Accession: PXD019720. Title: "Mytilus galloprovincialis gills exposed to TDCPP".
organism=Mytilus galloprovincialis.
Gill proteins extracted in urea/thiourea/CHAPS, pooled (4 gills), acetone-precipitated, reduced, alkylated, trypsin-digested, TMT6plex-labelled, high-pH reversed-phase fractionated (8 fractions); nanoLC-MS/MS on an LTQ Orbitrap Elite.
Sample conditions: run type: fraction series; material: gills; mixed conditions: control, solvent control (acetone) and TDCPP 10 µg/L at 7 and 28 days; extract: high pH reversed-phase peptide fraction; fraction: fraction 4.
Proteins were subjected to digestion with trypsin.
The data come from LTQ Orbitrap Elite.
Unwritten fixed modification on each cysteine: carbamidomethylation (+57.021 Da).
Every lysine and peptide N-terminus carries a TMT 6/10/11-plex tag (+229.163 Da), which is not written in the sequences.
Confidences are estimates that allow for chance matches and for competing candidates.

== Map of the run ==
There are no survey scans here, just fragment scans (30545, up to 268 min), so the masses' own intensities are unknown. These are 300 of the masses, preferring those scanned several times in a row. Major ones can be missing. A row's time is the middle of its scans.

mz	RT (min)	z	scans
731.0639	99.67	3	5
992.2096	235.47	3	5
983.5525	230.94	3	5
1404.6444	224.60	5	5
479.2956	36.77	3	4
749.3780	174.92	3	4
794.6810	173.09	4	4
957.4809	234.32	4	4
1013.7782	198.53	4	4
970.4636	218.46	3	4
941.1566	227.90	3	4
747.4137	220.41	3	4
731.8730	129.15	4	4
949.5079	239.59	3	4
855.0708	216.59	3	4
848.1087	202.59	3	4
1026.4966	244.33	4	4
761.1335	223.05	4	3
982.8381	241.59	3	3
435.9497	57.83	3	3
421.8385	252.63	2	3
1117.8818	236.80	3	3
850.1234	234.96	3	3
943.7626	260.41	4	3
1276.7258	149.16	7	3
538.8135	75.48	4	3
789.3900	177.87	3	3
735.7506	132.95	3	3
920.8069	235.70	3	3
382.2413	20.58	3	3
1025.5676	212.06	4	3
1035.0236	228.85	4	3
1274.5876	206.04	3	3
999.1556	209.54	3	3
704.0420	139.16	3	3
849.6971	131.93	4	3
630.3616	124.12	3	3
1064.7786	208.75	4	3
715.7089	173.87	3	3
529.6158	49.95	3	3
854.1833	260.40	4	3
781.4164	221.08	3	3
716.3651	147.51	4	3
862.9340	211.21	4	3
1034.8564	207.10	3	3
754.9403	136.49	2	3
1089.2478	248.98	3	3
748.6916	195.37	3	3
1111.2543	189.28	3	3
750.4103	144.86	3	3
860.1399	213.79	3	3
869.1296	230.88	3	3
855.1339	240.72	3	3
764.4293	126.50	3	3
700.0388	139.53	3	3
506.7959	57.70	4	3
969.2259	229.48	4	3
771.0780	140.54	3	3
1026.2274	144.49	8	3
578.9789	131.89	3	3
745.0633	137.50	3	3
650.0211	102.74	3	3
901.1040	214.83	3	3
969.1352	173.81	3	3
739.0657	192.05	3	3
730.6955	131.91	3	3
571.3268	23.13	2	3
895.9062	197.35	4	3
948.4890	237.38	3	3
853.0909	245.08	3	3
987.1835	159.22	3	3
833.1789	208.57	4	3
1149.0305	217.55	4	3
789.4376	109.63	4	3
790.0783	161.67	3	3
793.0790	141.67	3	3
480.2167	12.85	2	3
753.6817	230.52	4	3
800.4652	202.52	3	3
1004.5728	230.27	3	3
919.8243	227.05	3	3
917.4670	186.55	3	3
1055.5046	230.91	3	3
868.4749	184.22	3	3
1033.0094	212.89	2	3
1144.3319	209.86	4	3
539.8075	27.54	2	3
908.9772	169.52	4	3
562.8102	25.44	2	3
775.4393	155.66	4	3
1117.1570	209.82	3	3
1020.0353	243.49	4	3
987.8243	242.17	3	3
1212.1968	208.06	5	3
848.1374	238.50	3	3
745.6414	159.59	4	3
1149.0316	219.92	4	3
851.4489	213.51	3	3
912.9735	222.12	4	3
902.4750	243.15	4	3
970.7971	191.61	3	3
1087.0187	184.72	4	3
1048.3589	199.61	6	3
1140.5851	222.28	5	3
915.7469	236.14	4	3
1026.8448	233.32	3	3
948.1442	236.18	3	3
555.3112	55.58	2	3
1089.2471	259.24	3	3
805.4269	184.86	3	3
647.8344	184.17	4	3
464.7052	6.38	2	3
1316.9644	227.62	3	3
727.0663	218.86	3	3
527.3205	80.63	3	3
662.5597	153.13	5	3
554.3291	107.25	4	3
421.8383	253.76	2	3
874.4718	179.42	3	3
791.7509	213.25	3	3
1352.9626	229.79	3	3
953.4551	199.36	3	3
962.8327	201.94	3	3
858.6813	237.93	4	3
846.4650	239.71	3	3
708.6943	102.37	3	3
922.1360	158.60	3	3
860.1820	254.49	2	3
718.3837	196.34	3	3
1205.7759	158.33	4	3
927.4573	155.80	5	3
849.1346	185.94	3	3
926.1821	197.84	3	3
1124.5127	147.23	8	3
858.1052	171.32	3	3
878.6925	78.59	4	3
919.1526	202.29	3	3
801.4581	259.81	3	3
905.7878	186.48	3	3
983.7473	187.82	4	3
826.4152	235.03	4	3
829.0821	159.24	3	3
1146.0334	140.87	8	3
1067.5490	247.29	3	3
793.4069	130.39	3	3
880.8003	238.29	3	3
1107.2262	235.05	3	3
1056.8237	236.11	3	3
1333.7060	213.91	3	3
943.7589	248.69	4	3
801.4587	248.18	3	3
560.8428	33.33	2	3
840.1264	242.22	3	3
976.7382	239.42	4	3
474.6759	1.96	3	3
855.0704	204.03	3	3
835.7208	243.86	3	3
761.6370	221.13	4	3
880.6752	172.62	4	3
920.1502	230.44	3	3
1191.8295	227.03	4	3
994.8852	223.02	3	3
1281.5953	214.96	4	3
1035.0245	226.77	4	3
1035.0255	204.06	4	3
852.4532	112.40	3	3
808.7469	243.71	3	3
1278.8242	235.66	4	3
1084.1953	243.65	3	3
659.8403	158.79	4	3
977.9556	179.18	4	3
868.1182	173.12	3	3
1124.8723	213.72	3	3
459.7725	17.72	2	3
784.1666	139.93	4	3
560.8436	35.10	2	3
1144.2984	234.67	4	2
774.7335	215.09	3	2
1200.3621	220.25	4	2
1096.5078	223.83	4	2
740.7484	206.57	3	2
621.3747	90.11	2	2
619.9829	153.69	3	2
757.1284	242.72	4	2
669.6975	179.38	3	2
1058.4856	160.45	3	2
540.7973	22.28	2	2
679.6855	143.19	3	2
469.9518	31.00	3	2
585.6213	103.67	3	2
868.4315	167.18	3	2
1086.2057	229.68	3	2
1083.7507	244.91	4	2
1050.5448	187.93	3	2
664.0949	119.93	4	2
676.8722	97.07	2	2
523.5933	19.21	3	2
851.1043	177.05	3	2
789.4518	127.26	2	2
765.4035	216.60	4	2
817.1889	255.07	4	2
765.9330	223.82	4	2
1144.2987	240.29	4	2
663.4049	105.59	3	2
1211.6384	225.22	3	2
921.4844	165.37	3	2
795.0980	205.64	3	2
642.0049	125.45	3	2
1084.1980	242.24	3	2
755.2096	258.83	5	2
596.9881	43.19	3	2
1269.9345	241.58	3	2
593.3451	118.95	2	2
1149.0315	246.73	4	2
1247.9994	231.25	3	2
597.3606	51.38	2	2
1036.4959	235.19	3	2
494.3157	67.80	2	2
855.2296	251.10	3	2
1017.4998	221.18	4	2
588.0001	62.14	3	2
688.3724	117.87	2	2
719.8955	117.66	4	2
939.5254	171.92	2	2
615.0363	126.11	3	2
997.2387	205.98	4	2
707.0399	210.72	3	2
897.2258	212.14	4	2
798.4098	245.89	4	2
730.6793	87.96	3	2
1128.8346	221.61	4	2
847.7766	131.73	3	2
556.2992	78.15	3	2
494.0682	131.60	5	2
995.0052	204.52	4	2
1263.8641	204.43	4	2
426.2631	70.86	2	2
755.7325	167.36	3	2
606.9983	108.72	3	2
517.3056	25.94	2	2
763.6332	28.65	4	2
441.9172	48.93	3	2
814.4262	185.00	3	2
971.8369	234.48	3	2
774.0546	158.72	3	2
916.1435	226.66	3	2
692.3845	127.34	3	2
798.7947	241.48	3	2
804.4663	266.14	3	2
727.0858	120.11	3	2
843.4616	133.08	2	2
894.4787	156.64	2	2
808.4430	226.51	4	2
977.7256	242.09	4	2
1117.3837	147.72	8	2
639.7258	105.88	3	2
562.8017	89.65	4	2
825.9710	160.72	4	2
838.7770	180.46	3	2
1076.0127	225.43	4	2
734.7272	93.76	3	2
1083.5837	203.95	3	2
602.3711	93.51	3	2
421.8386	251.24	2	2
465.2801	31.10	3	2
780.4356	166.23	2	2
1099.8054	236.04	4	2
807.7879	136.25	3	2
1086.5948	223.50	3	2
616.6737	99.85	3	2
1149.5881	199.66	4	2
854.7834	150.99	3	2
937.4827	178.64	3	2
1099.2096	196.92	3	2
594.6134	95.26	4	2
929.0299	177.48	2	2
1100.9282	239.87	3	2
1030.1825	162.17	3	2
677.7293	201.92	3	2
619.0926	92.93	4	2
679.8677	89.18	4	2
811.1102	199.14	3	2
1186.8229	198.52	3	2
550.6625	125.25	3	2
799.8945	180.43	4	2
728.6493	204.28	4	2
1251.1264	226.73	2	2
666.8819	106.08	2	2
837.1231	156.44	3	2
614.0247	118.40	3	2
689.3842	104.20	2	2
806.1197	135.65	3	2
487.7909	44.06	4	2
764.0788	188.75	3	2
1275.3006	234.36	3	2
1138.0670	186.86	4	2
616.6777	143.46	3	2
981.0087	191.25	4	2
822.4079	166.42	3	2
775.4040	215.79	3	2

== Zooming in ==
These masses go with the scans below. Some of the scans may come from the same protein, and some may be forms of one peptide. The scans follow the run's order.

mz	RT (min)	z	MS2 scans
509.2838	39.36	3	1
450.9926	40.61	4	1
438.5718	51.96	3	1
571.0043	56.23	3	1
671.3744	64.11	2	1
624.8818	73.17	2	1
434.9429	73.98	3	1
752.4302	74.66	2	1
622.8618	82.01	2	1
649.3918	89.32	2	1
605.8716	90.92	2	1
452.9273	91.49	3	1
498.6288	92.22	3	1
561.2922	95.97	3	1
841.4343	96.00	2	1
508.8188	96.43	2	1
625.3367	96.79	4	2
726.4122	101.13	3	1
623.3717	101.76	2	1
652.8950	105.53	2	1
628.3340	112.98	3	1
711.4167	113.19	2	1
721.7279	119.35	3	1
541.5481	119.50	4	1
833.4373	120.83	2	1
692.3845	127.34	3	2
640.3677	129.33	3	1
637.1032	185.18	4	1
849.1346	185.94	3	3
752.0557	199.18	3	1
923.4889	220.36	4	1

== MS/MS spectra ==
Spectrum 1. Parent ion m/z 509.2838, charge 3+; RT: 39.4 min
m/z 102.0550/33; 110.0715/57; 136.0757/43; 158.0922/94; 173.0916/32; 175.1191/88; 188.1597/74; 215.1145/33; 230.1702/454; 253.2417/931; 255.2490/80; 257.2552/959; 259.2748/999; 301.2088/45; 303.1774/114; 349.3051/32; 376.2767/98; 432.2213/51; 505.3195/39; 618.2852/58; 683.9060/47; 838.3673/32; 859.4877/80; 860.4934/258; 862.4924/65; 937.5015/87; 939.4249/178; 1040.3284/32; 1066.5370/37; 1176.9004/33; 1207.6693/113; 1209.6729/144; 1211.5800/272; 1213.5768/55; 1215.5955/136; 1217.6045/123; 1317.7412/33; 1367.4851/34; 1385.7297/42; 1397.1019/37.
Sequence: no reliable match

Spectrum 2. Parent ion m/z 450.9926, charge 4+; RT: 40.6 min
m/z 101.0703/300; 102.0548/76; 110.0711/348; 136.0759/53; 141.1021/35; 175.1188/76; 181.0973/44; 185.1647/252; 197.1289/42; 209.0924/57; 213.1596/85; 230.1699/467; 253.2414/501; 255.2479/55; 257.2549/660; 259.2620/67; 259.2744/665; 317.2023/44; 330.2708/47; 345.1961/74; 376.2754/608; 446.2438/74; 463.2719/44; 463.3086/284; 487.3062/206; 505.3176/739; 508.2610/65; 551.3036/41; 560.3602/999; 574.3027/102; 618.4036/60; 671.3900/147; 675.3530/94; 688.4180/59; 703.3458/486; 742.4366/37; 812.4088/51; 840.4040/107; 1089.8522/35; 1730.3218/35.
Sequence: SEQEHSQQIEK (near certain, 99%)
Annotation: 101.07 [Q immonium], 102.05 [E immonium], 110.07 [H immonium], 230.17 [intact tag], 317.20 [b1], 376.28 [y1], 446.24 [b2], 487.31 [y2-H2O], 505.32 [y2], 574.30 [b3], 618.40 [y3], 675.35 [a4], 703.35 [b4], 812.41 [a5], 840.40 [b5]

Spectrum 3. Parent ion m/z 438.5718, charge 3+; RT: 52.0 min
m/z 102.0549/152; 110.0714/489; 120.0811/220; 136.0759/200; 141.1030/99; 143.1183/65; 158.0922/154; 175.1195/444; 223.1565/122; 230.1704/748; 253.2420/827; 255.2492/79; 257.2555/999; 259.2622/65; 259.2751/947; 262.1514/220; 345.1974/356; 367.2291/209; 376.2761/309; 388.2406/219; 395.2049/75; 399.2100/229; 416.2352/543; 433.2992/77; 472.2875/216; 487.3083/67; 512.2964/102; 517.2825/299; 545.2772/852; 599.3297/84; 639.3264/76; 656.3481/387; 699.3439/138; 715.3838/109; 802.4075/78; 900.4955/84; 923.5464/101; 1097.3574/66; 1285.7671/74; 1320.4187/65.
Sequence: DAEIGSLHSR (near certain, 99%)
Annotation: 102.05 [E immonium], 110.07 [H immonium], 158.09 [y1-NH3], 175.12 [y1], 230.17 [intact tag], 262.15 [y2], 345.20 [b1], 388.24 [a2], 395.20 [int(GSLH)], 399.21 [y3], 416.24 [b2], 512.30 [y4], 517.28 [a3], 545.28 [b3], 599.33 [y5], 639.33 [y6-NH3], 656.35 [y6], 715.38 [b5]

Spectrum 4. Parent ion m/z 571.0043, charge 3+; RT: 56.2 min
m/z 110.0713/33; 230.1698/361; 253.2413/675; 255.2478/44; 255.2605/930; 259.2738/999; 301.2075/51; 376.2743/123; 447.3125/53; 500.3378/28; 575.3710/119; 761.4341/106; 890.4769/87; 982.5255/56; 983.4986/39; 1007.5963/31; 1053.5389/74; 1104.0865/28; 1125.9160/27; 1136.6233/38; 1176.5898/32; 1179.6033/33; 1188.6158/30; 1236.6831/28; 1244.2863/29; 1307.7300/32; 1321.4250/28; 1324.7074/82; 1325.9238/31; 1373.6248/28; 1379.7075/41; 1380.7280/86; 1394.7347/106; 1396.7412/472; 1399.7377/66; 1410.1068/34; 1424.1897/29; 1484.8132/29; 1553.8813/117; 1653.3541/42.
Sequence: AKYEGEGAAK (very likely, 90%)
Annotation: 230.17 [intact tag], 301.21 [b1], 376.27 [y1], 447.31 [y2], 500.34 [y3-H2O], 575.37 [y4], 761.43 [y6], 890.48 [y7], 1007.60 [b5], 1053.54 [y8], 1136.62 [b6]

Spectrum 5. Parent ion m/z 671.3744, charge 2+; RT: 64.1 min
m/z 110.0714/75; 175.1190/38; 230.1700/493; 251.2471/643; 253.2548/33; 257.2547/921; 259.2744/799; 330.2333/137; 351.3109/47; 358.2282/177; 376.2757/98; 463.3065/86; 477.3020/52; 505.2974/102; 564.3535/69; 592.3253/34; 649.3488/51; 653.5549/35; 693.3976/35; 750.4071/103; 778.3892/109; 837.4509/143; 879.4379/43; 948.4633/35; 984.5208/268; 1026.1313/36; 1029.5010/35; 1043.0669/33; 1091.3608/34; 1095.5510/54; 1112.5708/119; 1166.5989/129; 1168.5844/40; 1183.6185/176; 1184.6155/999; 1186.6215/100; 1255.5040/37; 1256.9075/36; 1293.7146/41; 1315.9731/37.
Sequence: QFSGETSK (near certain, 99%)
Annotation: 230.17 [intact tag], 330.23 [a1], 358.23 [b1], 376.28 [y1], 463.31 [y2], 477.30 [a2], 505.30 [b2], 564.35 [y3], 592.33 [b3], 649.35 [b4], 693.40 [y4], 750.41 [y5], 778.39 [b5], 837.45 [y6], 879.44 [b6], 948.46 [b7-H2O], 984.52 [y7]

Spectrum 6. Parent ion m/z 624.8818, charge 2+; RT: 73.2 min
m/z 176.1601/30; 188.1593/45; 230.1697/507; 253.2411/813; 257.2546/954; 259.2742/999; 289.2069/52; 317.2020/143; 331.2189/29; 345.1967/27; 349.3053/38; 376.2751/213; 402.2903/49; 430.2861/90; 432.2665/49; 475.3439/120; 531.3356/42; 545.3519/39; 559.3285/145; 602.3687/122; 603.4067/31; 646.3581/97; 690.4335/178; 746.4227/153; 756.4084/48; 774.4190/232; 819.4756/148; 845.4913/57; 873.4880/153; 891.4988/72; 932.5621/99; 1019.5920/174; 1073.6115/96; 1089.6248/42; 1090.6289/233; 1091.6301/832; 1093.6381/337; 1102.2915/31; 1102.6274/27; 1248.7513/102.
Sequence: SLESQVK (very likely, 95%)
Annotation: 230.17 [intact tag], 289.21 [a1], 317.20 [b1], 376.28 [y1], 402.29 [a2], 430.29 [b2], 475.34 [y2], 531.34 [a3], 559.33 [b3], 603.41 [y3], 646.36 [b4], 690.43 [y4], 746.42 [a5], 756.41 [b5-H2O], 774.42 [b5], 819.48 [y5], 845.49 [a6], 873.49 [b6], 932.56 [y6], 1248.75 [prec]

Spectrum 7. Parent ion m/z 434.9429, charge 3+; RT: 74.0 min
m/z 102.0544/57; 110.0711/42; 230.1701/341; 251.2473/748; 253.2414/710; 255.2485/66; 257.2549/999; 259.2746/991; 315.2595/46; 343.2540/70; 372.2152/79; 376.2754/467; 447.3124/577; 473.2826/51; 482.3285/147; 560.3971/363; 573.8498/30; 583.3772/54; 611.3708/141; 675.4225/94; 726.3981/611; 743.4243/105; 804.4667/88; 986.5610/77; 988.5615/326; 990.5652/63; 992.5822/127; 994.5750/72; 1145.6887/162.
Sequence: LREDLAK (near certain, 98%)
Annotation: 102.05 [E immonium], 230.17 [intact tag], 315.26 [a1], 343.25 [b1], 372.22 [b4 2+], 376.28 [y1], 447.31 [y2], 482.33 [b2-NH3], 560.40 [y3], 611.37 [b3-NH3], 675.42 [y4], 726.40 [b4-NH3], 743.42 [b4], 804.47 [y5]

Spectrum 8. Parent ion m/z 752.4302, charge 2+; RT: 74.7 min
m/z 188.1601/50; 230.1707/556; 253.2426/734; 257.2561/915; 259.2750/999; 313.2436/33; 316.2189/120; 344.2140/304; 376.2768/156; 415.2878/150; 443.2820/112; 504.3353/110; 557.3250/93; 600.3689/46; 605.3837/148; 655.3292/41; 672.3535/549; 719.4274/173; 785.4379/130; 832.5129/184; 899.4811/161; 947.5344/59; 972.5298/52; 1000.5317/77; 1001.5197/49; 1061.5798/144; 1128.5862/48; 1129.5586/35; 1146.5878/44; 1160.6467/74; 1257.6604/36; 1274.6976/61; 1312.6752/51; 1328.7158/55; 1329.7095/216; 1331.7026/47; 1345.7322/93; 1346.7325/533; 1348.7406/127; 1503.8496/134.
Sequence: NVNDLNTQK (near certain, 99%)
Annotation: 230.17 [intact tag], 316.22 [a1], 344.21 [b1], 376.28 [y1], 415.29 [a2], 443.28 [b2], 504.34 [y2], 557.33 [b3], 605.38 [y3], 655.33 [b4-NH3], 672.35 [b4], 719.43 [y4], 785.44 [b5], 832.51 [y5], 899.48 [b6], 947.53 [y6], 972.53 [a7], 1000.53 [b7], 1061.58 [y7], 1128.59 [b8], 1160.65 [y8], 1503.85 [prec]

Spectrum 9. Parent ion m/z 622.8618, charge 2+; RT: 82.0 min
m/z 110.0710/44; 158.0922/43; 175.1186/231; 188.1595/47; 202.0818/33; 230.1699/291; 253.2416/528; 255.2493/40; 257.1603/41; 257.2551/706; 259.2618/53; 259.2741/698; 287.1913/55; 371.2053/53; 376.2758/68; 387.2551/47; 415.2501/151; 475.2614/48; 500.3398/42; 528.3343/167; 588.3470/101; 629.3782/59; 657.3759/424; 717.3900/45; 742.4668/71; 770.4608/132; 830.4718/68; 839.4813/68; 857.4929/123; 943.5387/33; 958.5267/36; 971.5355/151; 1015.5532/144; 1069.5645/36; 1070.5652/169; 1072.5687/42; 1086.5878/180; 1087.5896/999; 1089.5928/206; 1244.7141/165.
Sequence: GQLEISNVR (near certain, 99%)
Annotation: 158.09 [y1-NH3], 175.12 [y1], 230.17 [intact tag], 257.16 [y2-NH3], 287.19 [b1], 371.21 [y3-NH3], 387.26 [a2], 415.25 [b2], 475.26 [y4], 500.34 [a3], 528.33 [b3], 588.35 [y5], 629.38 [a4], 657.38 [b4], 717.39 [y6], 742.47 [a5], 770.46 [b5], 830.47 [y7], 839.48 [b6-H2O], 857.49 [b6], 943.54 [a7], 958.53 [y8], 971.54 [b7], 1244.71 [prec]

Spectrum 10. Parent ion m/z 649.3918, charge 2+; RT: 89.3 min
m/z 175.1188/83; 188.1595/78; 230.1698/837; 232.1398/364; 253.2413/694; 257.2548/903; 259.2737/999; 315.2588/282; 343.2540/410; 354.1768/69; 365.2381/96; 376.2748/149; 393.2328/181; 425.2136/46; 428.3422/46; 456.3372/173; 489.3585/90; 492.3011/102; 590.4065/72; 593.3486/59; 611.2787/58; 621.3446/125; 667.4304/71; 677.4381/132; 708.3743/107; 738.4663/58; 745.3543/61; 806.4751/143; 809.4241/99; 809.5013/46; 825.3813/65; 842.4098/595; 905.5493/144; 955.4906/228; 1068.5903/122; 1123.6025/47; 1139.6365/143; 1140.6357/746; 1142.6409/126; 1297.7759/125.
Sequence: YVESTIK (near certain, 99%)
Annotation: 230.17 [intact tag], 365.24 [a1], 376.27 [y1], 393.23 [b1], 489.36 [y2], 492.30 [b2], 590.41 [y3], 593.35 [a3], 621.34 [b3], 677.44 [y4], 708.37 [b4], 806.48 [y5], 809.42 [b5], 905.55 [y6], 1297.78 [prec]

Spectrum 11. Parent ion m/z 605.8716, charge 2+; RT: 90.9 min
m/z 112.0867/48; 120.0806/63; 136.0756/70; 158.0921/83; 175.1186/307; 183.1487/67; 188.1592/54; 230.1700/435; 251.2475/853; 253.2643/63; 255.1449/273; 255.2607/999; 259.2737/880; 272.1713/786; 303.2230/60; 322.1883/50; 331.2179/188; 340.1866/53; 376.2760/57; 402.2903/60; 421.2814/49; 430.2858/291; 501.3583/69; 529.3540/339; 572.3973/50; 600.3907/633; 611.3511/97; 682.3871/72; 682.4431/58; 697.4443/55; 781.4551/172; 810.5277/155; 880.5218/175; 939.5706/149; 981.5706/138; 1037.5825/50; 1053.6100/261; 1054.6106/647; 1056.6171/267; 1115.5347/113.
Sequence: TVVAPIEPR (near certain, 99%)
Annotation: 112.09 [R-NH3 immonium], 158.09 [y1-NH3], 175.12 [y1], 230.17 [intact tag], 255.14 [y2-NH3], 272.17 [y2], 303.22 [a1], 331.22 [b1], 340.19 [int(PIE)], 402.29 [a2], 430.29 [b2], 501.36 [a3], 529.35 [b3], 572.40 [a4], 600.39 [b4], 611.35 [y5], 682.39 [y6], 697.44 [b5], 781.46 [y7], 810.53 [b6], 880.52 [y8], 939.57 [b7]

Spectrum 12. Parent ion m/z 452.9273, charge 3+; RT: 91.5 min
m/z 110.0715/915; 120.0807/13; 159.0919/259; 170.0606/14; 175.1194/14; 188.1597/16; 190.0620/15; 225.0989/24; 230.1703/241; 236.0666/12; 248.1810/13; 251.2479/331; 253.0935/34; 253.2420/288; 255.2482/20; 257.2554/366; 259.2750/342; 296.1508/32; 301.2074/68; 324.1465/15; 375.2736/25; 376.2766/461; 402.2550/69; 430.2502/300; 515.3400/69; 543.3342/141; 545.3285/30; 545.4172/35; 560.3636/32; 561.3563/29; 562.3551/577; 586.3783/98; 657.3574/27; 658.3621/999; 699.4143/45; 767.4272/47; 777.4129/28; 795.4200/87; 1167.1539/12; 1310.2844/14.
Sequence: AELDHWK (near certain, 99%)
Annotation: 110.07 [H immonium], 159.09 [W immonium], 225.10 [int(DH-CO)], 230.17 [intact tag], 253.09 [int(DH)], 296.15 [int(HW-CO)], 301.21 [b1], 324.15 [int(HW)], 376.28 [y1], 402.26 [a2], 430.25 [b2], 515.34 [a3], 543.33 [b3], 545.33 [y2-NH3], 562.36 [y2], 658.36 [b4], 699.41 [y3], 767.43 [a5], 777.41 [b5-H2O], 795.42 [b5]

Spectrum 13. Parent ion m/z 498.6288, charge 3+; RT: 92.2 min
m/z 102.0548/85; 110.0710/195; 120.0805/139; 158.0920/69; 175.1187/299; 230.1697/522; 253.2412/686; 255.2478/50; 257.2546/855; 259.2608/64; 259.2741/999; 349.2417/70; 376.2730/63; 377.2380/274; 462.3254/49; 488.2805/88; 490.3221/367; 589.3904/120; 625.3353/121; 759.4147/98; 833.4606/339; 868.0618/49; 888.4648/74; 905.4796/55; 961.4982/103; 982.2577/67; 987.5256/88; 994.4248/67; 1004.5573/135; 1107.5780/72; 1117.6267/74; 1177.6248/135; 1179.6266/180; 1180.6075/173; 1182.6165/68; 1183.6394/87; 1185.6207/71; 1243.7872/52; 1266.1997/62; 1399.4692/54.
Sequence: FLVEDEKR (near certain, 99%)
Annotation: 102.05 [E immonium], 120.08 [F immonium], 158.09 [y1-NH3], 175.12 [y1], 230.17 [intact tag], 349.24 [a1], 377.24 [b1], 462.33 [a2], 490.32 [b2], 589.39 [b3], 759.41 [y4-NH3], 833.46 [b5], 888.46 [y5-NH3], 905.48 [y5], 987.53 [y6-NH3], 1004.56 [y6]

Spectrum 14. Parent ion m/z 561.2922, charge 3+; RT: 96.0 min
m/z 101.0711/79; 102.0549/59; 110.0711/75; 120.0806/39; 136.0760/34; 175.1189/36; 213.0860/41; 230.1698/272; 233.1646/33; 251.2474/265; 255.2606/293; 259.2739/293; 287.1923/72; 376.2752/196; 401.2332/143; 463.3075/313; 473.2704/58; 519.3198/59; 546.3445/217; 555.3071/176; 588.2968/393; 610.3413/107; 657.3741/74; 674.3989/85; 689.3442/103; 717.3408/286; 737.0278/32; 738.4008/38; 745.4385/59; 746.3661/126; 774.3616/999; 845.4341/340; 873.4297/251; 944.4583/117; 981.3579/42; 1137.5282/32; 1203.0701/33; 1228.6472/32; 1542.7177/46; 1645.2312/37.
Sequence: GWDEGVAQM[+15.9949]SK (near certain, 99%)
Annotation: 101.07 [Q immonium], 102.05 [E immonium], 230.17 [intact tag], 287.19 [b1], 376.28 [y1], 463.31 [y2], 473.27 [b2], 546.34 [y3-CH4SO], 588.30 [b3], 610.34 [y3], 674.40 [y4-CH4SO], 689.34 [a4], 717.34 [b4], 738.40 [y4], 745.44 [y5-CH4SO], 746.37 [a5], 774.36 [b5], 845.43 [a6], 873.43 [b6], 944.46 [b7]

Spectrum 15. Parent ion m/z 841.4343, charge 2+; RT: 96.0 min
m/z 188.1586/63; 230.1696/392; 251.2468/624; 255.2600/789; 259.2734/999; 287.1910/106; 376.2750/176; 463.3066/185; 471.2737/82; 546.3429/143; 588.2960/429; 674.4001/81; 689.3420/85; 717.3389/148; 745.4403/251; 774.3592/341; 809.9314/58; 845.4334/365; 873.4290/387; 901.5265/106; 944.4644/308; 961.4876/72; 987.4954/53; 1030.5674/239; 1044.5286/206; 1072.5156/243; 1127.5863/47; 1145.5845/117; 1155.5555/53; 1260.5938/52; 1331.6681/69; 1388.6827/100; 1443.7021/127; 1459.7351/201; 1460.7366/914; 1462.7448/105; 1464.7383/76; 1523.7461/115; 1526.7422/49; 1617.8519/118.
Same neutral mass as scan 14, at another charge and at about the same time. Recurring here: scan 14's b1, b3, b4, b5, b6, b7, y1 and y2.
Sequence: GWDEGVAQM[+15.9949]SK (near certain, 99%)
Annotation: 230.17 [intact tag], 287.19 [b1], 376.28 [y1], 463.31 [y2], 546.34 [y3-CH4SO], 588.30 [b3], 674.40 [y4-CH4SO], 689.34 [y10-H2O 2+], 717.34 [b4], 745.44 [y5-CH4SO], 774.36 [b5], 845.43 [a6], 873.43 [b6], 901.53 [y7-CH4SO], 944.46 [b7], 1030.57 [y8-CH4SO], 1044.53 [a8], 1072.52 [b8], 1155.56 [b9-CH4SO], 1331.67 [y10-CH4SO]

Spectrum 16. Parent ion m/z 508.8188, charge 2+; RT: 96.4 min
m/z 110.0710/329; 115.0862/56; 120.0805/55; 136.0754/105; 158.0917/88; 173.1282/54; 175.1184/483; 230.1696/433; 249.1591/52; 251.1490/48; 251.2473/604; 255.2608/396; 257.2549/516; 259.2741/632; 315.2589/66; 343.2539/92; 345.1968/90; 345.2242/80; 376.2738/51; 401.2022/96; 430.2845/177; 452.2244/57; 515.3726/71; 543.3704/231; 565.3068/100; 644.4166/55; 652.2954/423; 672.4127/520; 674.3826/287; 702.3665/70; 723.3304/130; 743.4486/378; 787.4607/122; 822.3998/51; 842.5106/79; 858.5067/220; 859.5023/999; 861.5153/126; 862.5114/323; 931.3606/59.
Sequence: ISIEAVR (likely, 75%)
Annotation: 158.09 [y1-NH3], 175.12 [y1], 230.17 [intact tag], 315.26 [a1], 343.25 [b1], 345.22 [y3], 401.20 [int(SIEA)], 430.28 [b2], 515.37 [a3], 543.37 [b3], 644.42 [a4], 672.41 [b4], 674.38 [y6], 743.45 [b5], 842.51 [b6]

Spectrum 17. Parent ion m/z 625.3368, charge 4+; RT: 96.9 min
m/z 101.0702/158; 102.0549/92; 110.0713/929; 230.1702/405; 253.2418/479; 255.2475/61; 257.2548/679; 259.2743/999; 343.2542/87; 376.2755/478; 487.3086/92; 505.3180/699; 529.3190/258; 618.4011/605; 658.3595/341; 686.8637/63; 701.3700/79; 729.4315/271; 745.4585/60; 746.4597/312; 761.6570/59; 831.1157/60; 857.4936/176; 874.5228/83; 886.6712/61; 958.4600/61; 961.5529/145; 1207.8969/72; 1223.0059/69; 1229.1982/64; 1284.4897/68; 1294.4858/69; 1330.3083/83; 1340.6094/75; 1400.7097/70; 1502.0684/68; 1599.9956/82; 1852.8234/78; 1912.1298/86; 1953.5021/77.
Compared with scan 2, the neutral mass is about 697.38 Da heavier. Shared peaks include scan 2's y1, y2 and y3. Shifted by that mass: scan 2's b4 to 1400.71 (b10 here).
Sequence: LADELRSEQEHSQQIEK (near certain, 99%)
Annotation: 101.07 [Q immonium], 102.05 [E immonium], 110.07 [H immonium], 230.17 [intact tag], 343.25 [b1], 376.28 [y1], 487.31 [y2-H2O], 505.32 [y2], 529.32 [b3], 618.40 [y3], 658.36 [b4], 729.43 [y4-NH3], 746.46 [y4], 857.49 [y5-NH3], 874.52 [y5], 961.55 [y6], 1400.71 [b10]

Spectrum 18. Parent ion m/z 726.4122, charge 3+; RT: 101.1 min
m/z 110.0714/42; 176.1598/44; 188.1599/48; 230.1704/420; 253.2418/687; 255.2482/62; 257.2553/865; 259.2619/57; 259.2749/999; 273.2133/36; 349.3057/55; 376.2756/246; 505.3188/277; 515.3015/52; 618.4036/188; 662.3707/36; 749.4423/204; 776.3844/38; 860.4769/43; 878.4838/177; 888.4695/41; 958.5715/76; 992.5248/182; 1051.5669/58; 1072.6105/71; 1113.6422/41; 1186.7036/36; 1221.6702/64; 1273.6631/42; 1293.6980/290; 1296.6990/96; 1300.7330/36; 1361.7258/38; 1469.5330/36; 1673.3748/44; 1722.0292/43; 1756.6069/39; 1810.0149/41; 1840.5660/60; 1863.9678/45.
Sequence: KNQENLNEMIEK (near certain, 99%)
Annotation: 230.17 [intact tag], 376.28 [y1], 505.32 [y2], 618.40 [y3], 749.44 [y4], 860.48 [y5-H2O], 878.48 [y5], 958.57 [b4], 992.52 [y6], 1072.61 [b5]

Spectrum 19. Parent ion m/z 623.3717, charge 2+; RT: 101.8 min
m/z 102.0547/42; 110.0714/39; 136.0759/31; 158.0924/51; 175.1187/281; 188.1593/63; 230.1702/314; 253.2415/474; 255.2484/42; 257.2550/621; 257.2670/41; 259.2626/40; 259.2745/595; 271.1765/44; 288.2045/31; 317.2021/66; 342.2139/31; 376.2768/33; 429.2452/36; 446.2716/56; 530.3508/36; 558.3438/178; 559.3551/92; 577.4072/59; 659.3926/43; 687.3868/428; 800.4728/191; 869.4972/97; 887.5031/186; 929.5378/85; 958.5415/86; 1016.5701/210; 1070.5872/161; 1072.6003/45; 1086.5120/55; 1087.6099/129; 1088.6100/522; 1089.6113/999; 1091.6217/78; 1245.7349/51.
Sequence: SQLEISAIR (near certain, 99%)
Annotation: 102.05 [E immonium], 158.09 [y1-NH3], 175.12 [y1], 230.17 [intact tag], 271.18 [y2-NH3], 288.20 [y2], 317.20 [b1], 342.21 [y3-NH3], 429.25 [y4-NH3], 446.27 [y4], 530.35 [a3], 558.34 [b3], 559.36 [y5], 659.39 [a4], 687.39 [b4], 800.47 [b5], 869.50 [b6-H2O], 887.50 [b6], 929.54 [y8], 958.54 [b7], 1245.73 [prec]

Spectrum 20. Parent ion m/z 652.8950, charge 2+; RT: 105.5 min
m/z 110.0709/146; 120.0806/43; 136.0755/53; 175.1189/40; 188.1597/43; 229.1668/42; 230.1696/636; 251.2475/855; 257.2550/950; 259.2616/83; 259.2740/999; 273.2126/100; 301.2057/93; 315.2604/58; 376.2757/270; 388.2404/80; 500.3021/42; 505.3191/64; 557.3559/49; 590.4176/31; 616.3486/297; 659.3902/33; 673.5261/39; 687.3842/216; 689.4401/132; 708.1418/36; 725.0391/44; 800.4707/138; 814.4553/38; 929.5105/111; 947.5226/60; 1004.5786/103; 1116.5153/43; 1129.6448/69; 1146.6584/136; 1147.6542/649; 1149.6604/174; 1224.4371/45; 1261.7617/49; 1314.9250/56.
Sequence: ASLDAIEK (near certain, 99%)
Annotation: 230.17 [intact tag], 273.21 [a1], 301.21 [b1], 376.28 [y1], 388.24 [b2], 505.32 [y2], 616.35 [b4], 659.39 [a5], 687.38 [b5], 689.44 [y4], 800.47 [b6], 929.51 [b7], 1004.58 [y7]

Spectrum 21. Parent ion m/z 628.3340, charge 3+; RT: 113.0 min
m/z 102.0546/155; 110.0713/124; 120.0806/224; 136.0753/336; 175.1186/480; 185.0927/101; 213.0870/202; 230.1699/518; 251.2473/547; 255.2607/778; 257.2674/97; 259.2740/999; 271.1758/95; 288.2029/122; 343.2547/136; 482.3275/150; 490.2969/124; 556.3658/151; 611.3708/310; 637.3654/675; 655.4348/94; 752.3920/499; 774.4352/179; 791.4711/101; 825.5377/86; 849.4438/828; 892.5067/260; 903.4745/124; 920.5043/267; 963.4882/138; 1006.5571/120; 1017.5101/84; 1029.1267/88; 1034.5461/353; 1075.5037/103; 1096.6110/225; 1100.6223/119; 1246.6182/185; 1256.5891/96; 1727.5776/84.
Sequence: RLEYENPDFTTLR (very likely, 95%)
Annotation: 102.05 [E immonium], 120.08 [F immonium], 136.08 [Y immonium], 175.12 [y1], 185.09 [int(PD-CO)], 213.09 [int(PD)], 230.17 [intact tag], 271.18 [y2-NH3], 288.20 [y2], 482.33 [b2-NH3], 490.30 [y4], 611.37 [b3-NH3], 637.37 [y5], 752.39 [y6], 774.44 [b4-NH3], 849.44 [y7], 892.51 [a5], 903.47 [b5-NH3], 920.50 [b5], 963.49 [y8], 1017.51 [b6-NH3], 1034.55 [b6], 1075.50 [y9-NH3], 1246.62 [b8]

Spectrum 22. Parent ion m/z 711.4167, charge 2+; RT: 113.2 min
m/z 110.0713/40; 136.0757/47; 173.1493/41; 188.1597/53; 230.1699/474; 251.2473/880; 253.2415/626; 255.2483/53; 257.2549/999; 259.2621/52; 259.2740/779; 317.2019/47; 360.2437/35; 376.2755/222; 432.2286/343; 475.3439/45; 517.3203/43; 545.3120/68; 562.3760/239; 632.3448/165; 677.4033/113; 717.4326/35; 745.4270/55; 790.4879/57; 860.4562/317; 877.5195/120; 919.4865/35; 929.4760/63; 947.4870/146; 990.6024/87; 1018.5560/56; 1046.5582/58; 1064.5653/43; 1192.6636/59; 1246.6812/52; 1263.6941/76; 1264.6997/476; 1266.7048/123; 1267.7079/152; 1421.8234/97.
Sequence: SDISLDSVK (near certain, 99%)
Annotation: 230.17 [intact tag], 317.20 [b1], 376.28 [y1], 432.23 [b2], 475.34 [y2], 517.32 [a3], 545.31 [b3], 562.38 [y3], 632.34 [b4], 677.40 [y4], 717.43 [a5], 745.43 [b5], 790.49 [y5], 860.46 [b6], 877.52 [y6], 919.49 [a7], 929.48 [b7-H2O], 947.49 [b7], 990.60 [y7], 1018.56 [a8], 1046.56 [b8], 1421.82 [prec]

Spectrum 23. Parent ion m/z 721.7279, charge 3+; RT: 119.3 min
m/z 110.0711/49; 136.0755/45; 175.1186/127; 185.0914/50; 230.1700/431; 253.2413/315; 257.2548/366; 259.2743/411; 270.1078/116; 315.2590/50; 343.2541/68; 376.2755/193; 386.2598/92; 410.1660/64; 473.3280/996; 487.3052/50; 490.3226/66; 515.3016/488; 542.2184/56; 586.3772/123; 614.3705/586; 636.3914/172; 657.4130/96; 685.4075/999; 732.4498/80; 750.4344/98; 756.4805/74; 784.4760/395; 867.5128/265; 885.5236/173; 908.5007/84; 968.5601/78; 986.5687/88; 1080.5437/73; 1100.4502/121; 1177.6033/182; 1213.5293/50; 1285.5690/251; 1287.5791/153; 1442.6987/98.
Sequence: GVEVAVTTPGDGTNYPK (near certain, 99%)
Annotation: 136.08 [Y immonium], 230.17 [intact tag], 270.11 [int(PGD)], 376.28 [y1], 386.26 [b2], 473.33 [y2], 487.31 [a3], 515.30 [b3], 542.22 [int(PGDGTN)], 586.38 [a4], 614.37 [b4], 636.39 [y3], 657.41 [a5], 685.41 [b5], 750.43 [y4], 756.48 [a6], 784.48 [b6], 867.51 [b7-H2O], 885.52 [b7], 908.50 [y6], 968.56 [b8-H2O], 986.57 [b8], 1080.54 [y8], 1177.60 [y9]

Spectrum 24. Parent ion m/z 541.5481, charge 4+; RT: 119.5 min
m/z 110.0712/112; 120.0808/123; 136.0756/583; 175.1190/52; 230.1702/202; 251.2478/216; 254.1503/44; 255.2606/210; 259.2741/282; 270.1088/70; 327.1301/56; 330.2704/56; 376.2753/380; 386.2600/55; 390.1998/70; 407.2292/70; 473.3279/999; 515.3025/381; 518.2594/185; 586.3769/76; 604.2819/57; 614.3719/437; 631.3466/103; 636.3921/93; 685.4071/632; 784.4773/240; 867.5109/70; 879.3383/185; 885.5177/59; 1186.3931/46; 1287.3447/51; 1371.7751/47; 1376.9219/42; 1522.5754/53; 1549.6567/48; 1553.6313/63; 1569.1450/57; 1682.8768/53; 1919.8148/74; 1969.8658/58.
Same neutral mass as scan 23, at another charge and at about the same time. Recurring here: that scan's b3, b4, b5, b6, b7, y1, y2 and y3.
Sequence: GVEVAVTTPGDGTNYPK (near certain, 99%)
Annotation: 136.08 [Y immonium], 230.17 [intact tag], 270.11 [int(PGD)], 327.13 [int(PGDG)], 376.28 [y1], 386.26 [b2], 473.33 [y2], 515.30 [b3], 586.38 [a4], 614.37 [b4], 636.39 [y3], 685.41 [b5], 784.48 [b6], 867.51 [b7-H2O], 885.52 [b7]

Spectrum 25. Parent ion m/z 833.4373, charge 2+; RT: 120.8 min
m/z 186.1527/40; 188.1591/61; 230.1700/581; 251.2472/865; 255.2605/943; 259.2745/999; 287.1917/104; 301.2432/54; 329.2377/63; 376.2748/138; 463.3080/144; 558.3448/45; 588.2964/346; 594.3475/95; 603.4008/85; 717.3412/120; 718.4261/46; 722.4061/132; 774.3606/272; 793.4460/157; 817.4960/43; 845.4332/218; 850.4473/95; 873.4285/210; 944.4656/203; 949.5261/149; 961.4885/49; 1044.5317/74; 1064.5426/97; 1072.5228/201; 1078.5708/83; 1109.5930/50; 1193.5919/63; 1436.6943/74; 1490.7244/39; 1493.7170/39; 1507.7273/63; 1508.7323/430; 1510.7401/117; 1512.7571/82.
Relative to scan 15, the neutral mass is about 15.99 Da lighter. Recurring here: that scan's b3, b4, b5, b6, b7, b8, y1 and y2.
Sequence: GWDEGVAQMSK (near certain, 99%)
Annotation: 230.17 [intact tag], 287.19 [b1], 376.27 [y1], 463.31 [y2], 588.30 [b3], 594.35 [y3], 717.34 [b4], 722.41 [y4], 774.36 [b5], 793.45 [y5], 845.43 [a6], 873.43 [b6], 944.47 [b7], 949.53 [y7], 1044.53 [a8], 1072.52 [b8], 1078.57 [y8], 1193.59 [y9]
Likely also present: VQTYEVDLNK (2+, m/z 833.97): 558.34 [b3], 603.40 [y3], 718.43 [y4], 817.50 [y5], 850.45 [b5], 1064.54 [b7]

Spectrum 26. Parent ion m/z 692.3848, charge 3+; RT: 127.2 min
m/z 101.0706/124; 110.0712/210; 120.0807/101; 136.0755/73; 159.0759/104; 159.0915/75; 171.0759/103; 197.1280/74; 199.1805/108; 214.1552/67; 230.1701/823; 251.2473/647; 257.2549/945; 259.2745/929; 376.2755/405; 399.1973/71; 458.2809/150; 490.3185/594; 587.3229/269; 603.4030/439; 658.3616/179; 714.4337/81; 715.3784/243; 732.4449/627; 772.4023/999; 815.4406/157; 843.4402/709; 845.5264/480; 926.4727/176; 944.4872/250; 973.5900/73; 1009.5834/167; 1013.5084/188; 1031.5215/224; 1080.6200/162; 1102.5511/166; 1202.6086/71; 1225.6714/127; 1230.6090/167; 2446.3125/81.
Sequence: LDEAGGATSAQIELNK (near certain, 99%)
Annotation: 101.07 [Q immonium], 159.08 [int(SA)], 230.17 [intact tag], 376.28 [y1], 458.28 [b2], 490.32 [y2], 587.32 [b3], 603.40 [y3], 658.36 [b4], 714.43 [y4-H2O], 715.38 [b5], 732.44 [y4], 772.40 [b6], 815.44 [a7], 843.44 [b7], 845.53 [y5], 926.47 [b8-H2O], 944.49 [b8], 973.59 [y6], 1013.51 [b9-H2O], 1031.52 [b9], 1102.55 [b10], 1230.61 [b11]

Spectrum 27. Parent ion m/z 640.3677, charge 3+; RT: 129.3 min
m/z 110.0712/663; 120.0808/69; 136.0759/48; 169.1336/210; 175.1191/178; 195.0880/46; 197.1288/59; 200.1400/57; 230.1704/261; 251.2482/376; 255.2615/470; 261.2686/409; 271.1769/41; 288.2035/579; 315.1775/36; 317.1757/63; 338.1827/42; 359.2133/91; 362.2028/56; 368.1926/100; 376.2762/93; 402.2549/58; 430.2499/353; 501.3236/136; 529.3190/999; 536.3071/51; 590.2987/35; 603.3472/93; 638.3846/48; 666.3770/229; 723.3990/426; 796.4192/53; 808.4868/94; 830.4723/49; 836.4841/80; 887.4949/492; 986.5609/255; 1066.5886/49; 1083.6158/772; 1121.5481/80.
Sequence: EAVHGIPVGNITVDIR (near certain, 99%)
Annotation: 110.07 [H immonium], 169.13 [int(PV-CO)], 175.12 [y1], 195.09 [int(HG)], 197.13 [int(PV)], 230.17 [intact tag], 271.18 [y2-NH3], 288.20 [y2], 359.21 [b1], 362.20 [b5 2+], 368.19 [int(PVGN)], 402.25 [a2], 430.25 [b2], 501.32 [a3], 529.32 [b3], 536.31 [b9-H2O 2+], 603.35 [y5], 638.38 [a4], 666.38 [b4], 723.40 [b5], 808.49 [a6], 830.47 [y7], 836.48 [b6], 887.49 [y8], 986.56 [y9], 1066.59 [y10-NH3], 1083.62 [y10]

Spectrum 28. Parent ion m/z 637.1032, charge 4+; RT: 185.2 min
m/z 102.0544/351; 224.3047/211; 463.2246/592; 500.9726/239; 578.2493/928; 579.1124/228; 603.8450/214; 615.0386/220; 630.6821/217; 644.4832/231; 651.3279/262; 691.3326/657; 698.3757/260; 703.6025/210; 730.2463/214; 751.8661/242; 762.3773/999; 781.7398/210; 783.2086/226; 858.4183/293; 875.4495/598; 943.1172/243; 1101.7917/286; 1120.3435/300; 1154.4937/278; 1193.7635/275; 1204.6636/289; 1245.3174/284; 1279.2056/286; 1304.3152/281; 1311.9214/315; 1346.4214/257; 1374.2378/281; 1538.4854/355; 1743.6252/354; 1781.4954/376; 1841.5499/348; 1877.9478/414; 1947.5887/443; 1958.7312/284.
Sequence: KLEQDINELEIALDSSNR (very likely, 90%)
Annotation: 102.05 [E immonium], 463.22 [y4], 578.25 [y5], 691.33 [y6], 762.38 [y7], 858.42 [y8-NH3], 875.45 [y8]

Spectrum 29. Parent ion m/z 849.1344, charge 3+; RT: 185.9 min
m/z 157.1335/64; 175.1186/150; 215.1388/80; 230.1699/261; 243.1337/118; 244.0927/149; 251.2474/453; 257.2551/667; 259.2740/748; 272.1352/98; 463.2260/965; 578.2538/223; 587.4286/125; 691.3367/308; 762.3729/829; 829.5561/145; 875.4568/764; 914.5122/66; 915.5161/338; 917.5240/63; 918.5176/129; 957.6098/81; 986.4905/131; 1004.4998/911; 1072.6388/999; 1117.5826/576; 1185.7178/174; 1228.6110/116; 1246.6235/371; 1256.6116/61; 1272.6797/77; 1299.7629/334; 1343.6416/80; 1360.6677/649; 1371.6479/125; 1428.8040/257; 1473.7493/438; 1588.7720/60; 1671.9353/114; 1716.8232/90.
Same neutral mass as scan 28, in a different charge state. The peaks in common include scan 28's y4, y5, y6, y7 and y8.
Sequence: KLEQDINELEIALDSSNR (near certain, 99%)
Annotation: 175.12 [y1], 215.14 [int(LE-CO)], 230.17 [intact tag], 243.13 [int(LE)], 244.09 [int(QD)], 272.14 [y2-NH3], 463.23 [y4], 578.25 [y5], 587.43 [b1], 691.34 [y6], 762.37 [y7], 829.56 [b3], 875.46 [y8], 957.61 [b4], 986.49 [y9-H2O], 1004.50 [y9], 1072.64 [b5], 1117.58 [y10], 1185.72 [b6], 1228.61 [y11-H2O], 1246.62 [y11], 1299.76 [b7], 1343.64 [y12-NH3], 1360.67 [y12], 1428.80 [b8], 1473.75 [y13], 1588.77 [y14], 1716.82 [y15]

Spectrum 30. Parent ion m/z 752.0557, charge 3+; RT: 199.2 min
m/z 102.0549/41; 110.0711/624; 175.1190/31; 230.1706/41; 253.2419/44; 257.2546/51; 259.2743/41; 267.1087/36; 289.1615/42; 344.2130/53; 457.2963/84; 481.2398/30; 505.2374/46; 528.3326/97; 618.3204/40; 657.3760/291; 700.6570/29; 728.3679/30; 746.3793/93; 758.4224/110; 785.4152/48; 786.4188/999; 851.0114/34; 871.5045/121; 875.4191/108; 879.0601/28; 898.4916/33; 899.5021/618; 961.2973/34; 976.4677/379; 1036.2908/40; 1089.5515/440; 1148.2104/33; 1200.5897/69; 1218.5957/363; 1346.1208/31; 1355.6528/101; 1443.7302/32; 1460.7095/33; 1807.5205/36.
Sequence: NLAEEIHELTEQLSEGGR (near certain, 99%)
Annotation: 102.05 [E immonium], 110.07 [H immonium], 175.12 [y1], 230.17 [intact tag], 267.11 [int(HE)], 289.16 [y3], 344.21 [b1], 457.30 [b2], 481.24 [int(HELT)], 505.24 [y5], 528.33 [b3], 618.32 [y6], 657.38 [b4], 728.37 [y7-H2O], 746.38 [y7], 758.42 [a5], 786.42 [b5], 871.50 [a6], 875.42 [y8], 899.50 [b6], 976.47 [y9], 1089.55 [y10], 1200.59 [y11-H2O], 1218.60 [y11], 1355.65 [y12]

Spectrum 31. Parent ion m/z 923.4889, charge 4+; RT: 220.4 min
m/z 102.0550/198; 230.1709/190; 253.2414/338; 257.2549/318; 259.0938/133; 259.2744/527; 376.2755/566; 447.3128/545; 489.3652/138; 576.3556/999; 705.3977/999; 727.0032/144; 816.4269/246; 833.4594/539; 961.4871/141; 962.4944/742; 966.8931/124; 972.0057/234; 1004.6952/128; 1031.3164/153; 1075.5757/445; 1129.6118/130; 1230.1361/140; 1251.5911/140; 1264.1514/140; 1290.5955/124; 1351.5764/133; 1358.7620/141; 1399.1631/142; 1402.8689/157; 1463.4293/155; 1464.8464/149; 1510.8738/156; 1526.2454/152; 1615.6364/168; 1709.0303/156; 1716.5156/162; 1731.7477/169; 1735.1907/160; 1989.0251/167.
Sequence: RLEMEKEELQAALEEAESALEQEEAK (very likely, 90%)
Annotation: 102.06 [E immonium], 230.17 [intact tag], 259.09 [int(EE)], 376.28 [y1], 447.31 [y2], 576.36 [y3], 705.40 [y4], 816.43 [y5-NH3], 833.46 [y5], 962.49 [y6], 1075.58 [y7], 1129.61 [b15 2+], 1264.15 [b18-H2O 2+]

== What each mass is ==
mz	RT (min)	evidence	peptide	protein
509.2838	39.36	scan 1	unassigned	-
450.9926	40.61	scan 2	SEQEHSQQIEK	MHC
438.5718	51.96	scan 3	DAEIGSLHSR	a variant or close relative of MHC
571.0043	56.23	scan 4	AKYEGEGAAK	a variant or close relative of MHC
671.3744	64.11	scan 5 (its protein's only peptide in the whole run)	QFSGETSK	Uncharacterized protein (A0A8B6CKL5) (rests on one peptide)
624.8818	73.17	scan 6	SLESQVK	MHC
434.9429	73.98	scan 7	LREDLAK	MHC
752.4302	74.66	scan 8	NVNDLNTQK	MHC
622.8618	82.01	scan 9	GQLEISNVR	MHC
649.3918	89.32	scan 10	YVESTIK	EGF-like domain-containing protein (A0A8B6H0Z9)
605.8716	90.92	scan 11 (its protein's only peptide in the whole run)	TVVAPIEPR	Uncharacterized protein (A0A8B6EUJ0) (rests on one peptide)
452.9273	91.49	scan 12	AELDHWK	Dynein heavy chain tail domain-containing protein (A0A8B6FLH4)
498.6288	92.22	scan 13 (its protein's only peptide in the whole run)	FLVEDEKR	non-specific protein-tyrosine kinase (A0A8B6CWM8) (rests on one peptide)
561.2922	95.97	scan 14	GWDEGVAQM[+15.9949]SK	peptidylprolyl isomerase (A0A8B6EBJ6)
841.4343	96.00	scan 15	GWDEGVAQM[+15.9949]SK	peptidylprolyl isomerase (A0A8B6EBJ6)
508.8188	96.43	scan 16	ISIEAVR (uncertain)	Metalloendopeptidase (A0A8B6BG18), if the peptide is right
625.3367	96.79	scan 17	LADELRSEQEHSQQIEK	MHC
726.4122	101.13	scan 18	KNQENLNEMIEK	MHC
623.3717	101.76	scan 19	SQLEISAIR	a variant or close relative of MHC
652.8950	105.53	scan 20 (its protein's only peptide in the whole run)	ASLDAIEK	carnitine O-palmitoyltransferase (A0A8B6HC72) (rests on one peptide)
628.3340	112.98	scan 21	RLEYENPDFTTLR	EGF-like domain-containing protein (A0A8B6H0Z9)
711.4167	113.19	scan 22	SDISLDSVK	Metalloendopeptidase (A0A8B6BG18)
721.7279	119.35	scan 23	GVEVAVTTPGDGTNYPK	peptidylprolyl isomerase (A0A8B6EBJ6)
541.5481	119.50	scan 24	GVEVAVTTPGDGTNYPK	peptidylprolyl isomerase (A0A8B6EBJ6)
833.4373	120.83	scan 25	GWDEGVAQMSK	peptidylprolyl isomerase (A0A8B6EBJ6)
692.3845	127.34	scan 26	LDEAGGATSAQIELNK	MHC
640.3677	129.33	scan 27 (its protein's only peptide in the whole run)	EAVHGIPVGNITVDIR	Uncharacterized protein (A0A3L5TSG4) (rests on one peptide)
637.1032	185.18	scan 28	KLEQDINELEIALDSSNR	MHC
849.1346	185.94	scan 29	KLEQDINELEIALDSSNR	MHC
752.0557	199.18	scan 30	NLAEEIHELTEQLSEGGR	MHC
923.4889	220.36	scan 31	RLEMEKEELQAALEEAESALEQEEAK	MHC

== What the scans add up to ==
- Scans 2, 3, 4, 6, 7, 8, 9, 17, 18, 19, 26, 28, 29, 30 and 31: 14 peptides of Myosin heavy chain (MHC, Q9U0S7) or of its close relatives.
- Scans 10 and 21: 2 peptides of EGF-like domain-containing protein (MGAL_10B005102, A0A8B6H0Z9). These scans cover residues 425-437 and 583-589 of its 726 residues.
- Scans 14, 15, 23, 24 and 25: 2 peptides of peptidylprolyl isomerase (MGAL_10B090571, A0A8B6EBJ6). These scans cover residues 2-18 and 59-69 of its 210 residues.